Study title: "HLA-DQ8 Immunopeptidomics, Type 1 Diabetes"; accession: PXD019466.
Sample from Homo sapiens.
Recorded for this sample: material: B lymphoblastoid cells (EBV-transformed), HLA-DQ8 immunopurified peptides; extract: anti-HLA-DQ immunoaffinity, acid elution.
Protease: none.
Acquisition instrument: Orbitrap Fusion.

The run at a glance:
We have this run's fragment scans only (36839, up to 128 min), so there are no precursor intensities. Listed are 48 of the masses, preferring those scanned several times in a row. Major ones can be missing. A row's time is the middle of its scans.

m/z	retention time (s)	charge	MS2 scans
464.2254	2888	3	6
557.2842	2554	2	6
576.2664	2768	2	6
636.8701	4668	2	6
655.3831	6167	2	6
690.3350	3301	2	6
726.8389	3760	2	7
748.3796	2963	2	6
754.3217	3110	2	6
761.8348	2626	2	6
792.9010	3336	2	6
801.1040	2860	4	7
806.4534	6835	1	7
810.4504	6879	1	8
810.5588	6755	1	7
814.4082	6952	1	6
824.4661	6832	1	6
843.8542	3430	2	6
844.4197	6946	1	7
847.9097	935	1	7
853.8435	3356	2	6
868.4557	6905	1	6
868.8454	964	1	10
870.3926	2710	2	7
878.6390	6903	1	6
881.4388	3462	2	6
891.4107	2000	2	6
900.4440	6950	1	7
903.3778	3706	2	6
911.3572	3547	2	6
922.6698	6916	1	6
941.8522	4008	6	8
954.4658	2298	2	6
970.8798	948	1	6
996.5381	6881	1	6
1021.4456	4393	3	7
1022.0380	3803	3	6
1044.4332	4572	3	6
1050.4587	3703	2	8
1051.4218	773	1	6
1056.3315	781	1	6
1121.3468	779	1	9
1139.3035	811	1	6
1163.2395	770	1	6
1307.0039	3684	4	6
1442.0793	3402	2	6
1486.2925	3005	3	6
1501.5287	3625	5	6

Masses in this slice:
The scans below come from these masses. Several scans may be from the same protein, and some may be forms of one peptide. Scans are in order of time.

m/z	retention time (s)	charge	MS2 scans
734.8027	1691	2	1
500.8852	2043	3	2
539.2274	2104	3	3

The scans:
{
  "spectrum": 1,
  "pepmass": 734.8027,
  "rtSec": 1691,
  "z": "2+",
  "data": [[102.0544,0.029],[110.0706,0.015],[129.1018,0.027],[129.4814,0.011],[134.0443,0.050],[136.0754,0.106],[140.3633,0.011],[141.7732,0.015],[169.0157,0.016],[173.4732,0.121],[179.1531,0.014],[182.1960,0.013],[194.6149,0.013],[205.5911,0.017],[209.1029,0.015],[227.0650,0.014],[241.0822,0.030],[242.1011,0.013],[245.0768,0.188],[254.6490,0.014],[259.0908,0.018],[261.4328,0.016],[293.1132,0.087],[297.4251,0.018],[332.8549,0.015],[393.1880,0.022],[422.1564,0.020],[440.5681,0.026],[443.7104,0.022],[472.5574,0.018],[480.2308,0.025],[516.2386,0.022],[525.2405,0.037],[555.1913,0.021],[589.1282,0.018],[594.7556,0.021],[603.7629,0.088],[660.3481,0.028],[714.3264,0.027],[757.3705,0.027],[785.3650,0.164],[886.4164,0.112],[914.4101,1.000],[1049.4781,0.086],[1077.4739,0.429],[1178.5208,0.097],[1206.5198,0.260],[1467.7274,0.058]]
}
Ions assigned:
  102.0544 imm. E
  110.0706 imm. H
  134.0443 y(1)
  136.0754 imm. Y
  209.1029 b(2)
  241.0822 int(EE-H2O)
  245.0768 y(2)-H2O
  259.0908 int(EE)
  293.1132 int(EY)
  393.1880 b(7)++
  422.1564 int(EYE)
  480.2308 b(4)
  555.1913 y(4)
  594.7556 b(10)-H2O++
  603.7629 b(10)++
  714.3264 b(6)
  757.3705 a(7)
  785.3650 b(7)
  886.4164 a(8)
  914.4101 b(8)
  1049.4781 a(9)
  1077.4739 b(9)
  1178.5208 a(10)
  1206.5198 b(10)
Sequence: AHRDFSAEYEED
Confidence: 0.99
Runners-up: none
Protein: Apolipoprotein B-100 (APOB, P04114)

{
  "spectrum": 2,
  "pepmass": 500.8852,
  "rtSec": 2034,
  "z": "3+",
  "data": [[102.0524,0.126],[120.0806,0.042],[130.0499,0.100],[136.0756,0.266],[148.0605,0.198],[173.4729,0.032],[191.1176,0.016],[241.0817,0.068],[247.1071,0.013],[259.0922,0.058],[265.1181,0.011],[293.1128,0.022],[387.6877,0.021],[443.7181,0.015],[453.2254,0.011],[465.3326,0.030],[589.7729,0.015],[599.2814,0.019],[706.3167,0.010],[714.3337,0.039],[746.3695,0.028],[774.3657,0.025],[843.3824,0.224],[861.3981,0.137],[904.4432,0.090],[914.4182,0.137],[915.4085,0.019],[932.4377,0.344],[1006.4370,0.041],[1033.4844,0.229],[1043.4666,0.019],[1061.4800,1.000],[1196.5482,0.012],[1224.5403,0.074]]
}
Ions assigned:
  120.0806 imm. F
  130.0499 y(1)-H2O
  136.0756 imm. Y
  148.0605 y(1)
  191.1176 a(2)
  259.0922 y(2)-H2O
  265.1181 int(EY-CO)
  293.1128 int(EY)
  387.6877 b(6)++
  746.3695 a(6)
  774.3657 b(6)
  843.3824 b(7)-H2O
  861.3981 b(7)
  904.4432 a(8)
  914.4182 b(8)-H2O
  915.4085 b(8)-NH3
  932.4377 b(8)
  1033.4844 a(9)
  1043.4666 b(9)-H2O
  1061.4800 b(9)
  1196.5482 a(10)
  1224.5403 b(10)
Sequence: FAHRDFSAEYEE
Confidence: 0.99
Runners-up: none
Protein: Apolipoprotein B-100 (APOB, P04114)

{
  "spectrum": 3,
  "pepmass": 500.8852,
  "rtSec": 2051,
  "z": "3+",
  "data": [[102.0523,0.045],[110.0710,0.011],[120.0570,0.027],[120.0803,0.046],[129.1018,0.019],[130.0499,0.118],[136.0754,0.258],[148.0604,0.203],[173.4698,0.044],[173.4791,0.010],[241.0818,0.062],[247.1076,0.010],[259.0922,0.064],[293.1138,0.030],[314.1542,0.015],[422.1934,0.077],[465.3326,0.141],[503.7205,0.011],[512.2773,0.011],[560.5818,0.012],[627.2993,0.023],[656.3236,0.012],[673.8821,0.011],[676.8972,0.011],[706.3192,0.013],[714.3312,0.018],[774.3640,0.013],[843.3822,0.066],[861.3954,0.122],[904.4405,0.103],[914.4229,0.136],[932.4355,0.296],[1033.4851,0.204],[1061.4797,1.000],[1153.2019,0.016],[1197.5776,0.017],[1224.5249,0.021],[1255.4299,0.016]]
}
Same precursor as scan 2 and at about the same time. Shared peaks include scan 2's b(6), b(7), b(8), b(9), b(10) and y(1).
Ions assigned:
  110.0710 imm. H
  120.0803 imm. F
  130.0499 y(1)-H2O
  136.0754 imm. Y
  148.0604 y(1)
  259.0922 y(2)-H2O
  293.1138 int(EY)
  314.1542 b(5)++
  422.1934 b(7)-H2O++
  512.2773 b(4)
  627.2993 b(5)
  774.3640 b(6)
  843.3822 b(7)-H2O
  861.3954 b(7)
  904.4405 a(8)
  914.4229 b(8)-H2O
  932.4355 b(8)
  1033.4851 a(9)
  1061.4797 b(9)
  1224.5249 b(10)
Sequence: FAHRDFSAEYEE
Confidence: 0.99
Runners-up: none
Protein: Apolipoprotein B-100 (APOB, P04114)

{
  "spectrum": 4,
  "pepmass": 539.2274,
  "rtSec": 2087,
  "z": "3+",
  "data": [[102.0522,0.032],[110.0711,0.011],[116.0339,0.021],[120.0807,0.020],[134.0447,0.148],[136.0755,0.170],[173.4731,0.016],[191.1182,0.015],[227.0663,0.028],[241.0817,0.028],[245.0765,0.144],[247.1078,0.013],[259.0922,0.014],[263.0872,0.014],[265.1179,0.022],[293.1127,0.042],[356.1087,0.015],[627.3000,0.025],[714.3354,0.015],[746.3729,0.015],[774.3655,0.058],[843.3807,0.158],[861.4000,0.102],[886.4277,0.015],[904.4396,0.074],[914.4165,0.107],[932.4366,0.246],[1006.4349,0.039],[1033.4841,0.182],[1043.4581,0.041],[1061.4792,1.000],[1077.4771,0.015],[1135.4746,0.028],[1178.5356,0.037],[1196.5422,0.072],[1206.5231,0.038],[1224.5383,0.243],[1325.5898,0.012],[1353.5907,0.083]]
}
Relative to scan 2, this peptide measures about 115.03 Da heavier. The peaks in common include scan 2's b(6), b(7), b(8), b(9) and b(10). Moved by the same mass: that scan's y(1) to 263.0872 (y(2) here).
Ions assigned:
  110.0711 imm. H
  116.0339 y(1)-H2O
  120.0807 imm. F
  134.0447 y(1)
  136.0755 imm. Y
  191.1182 a(2)
  241.0817 int(EE-H2O)
  245.0765 y(2)-H2O
  259.0922 int(EE)
  263.0872 y(2)
  265.1179 int(EY-CO)
  293.1127 int(EY)
  627.3000 b(5)
  746.3729 a(6)
  774.3655 b(6)
  861.4000 b(7)
  904.4396 a(8)
  932.4366 b(8)
  1033.4841 a(9)
  1061.4792 b(9)
  1196.5422 a(10)
  1206.5231 b(10)-H2O
  1224.5383 b(10)
  1325.5898 a(11)
  1353.5907 b(11)
Sequence: FAHRDFSAEYEED
Confidence: 0.99
Runners-up: none
Protein: Apolipoprotein B-100 (APOB, P04114)

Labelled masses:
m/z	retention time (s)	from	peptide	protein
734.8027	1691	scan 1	AHRDFSAEYEED	APOB
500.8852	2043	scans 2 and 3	FAHRDFSAEYEE	APOB
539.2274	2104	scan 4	FAHRDFSAEYEED	APOB

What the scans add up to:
- Scans 1, 2, 3 and 4: 3 peptides of Apolipoprotein B-100 (APOB, P04114). These scans cover residues 3949-3961 of its 4563 residues.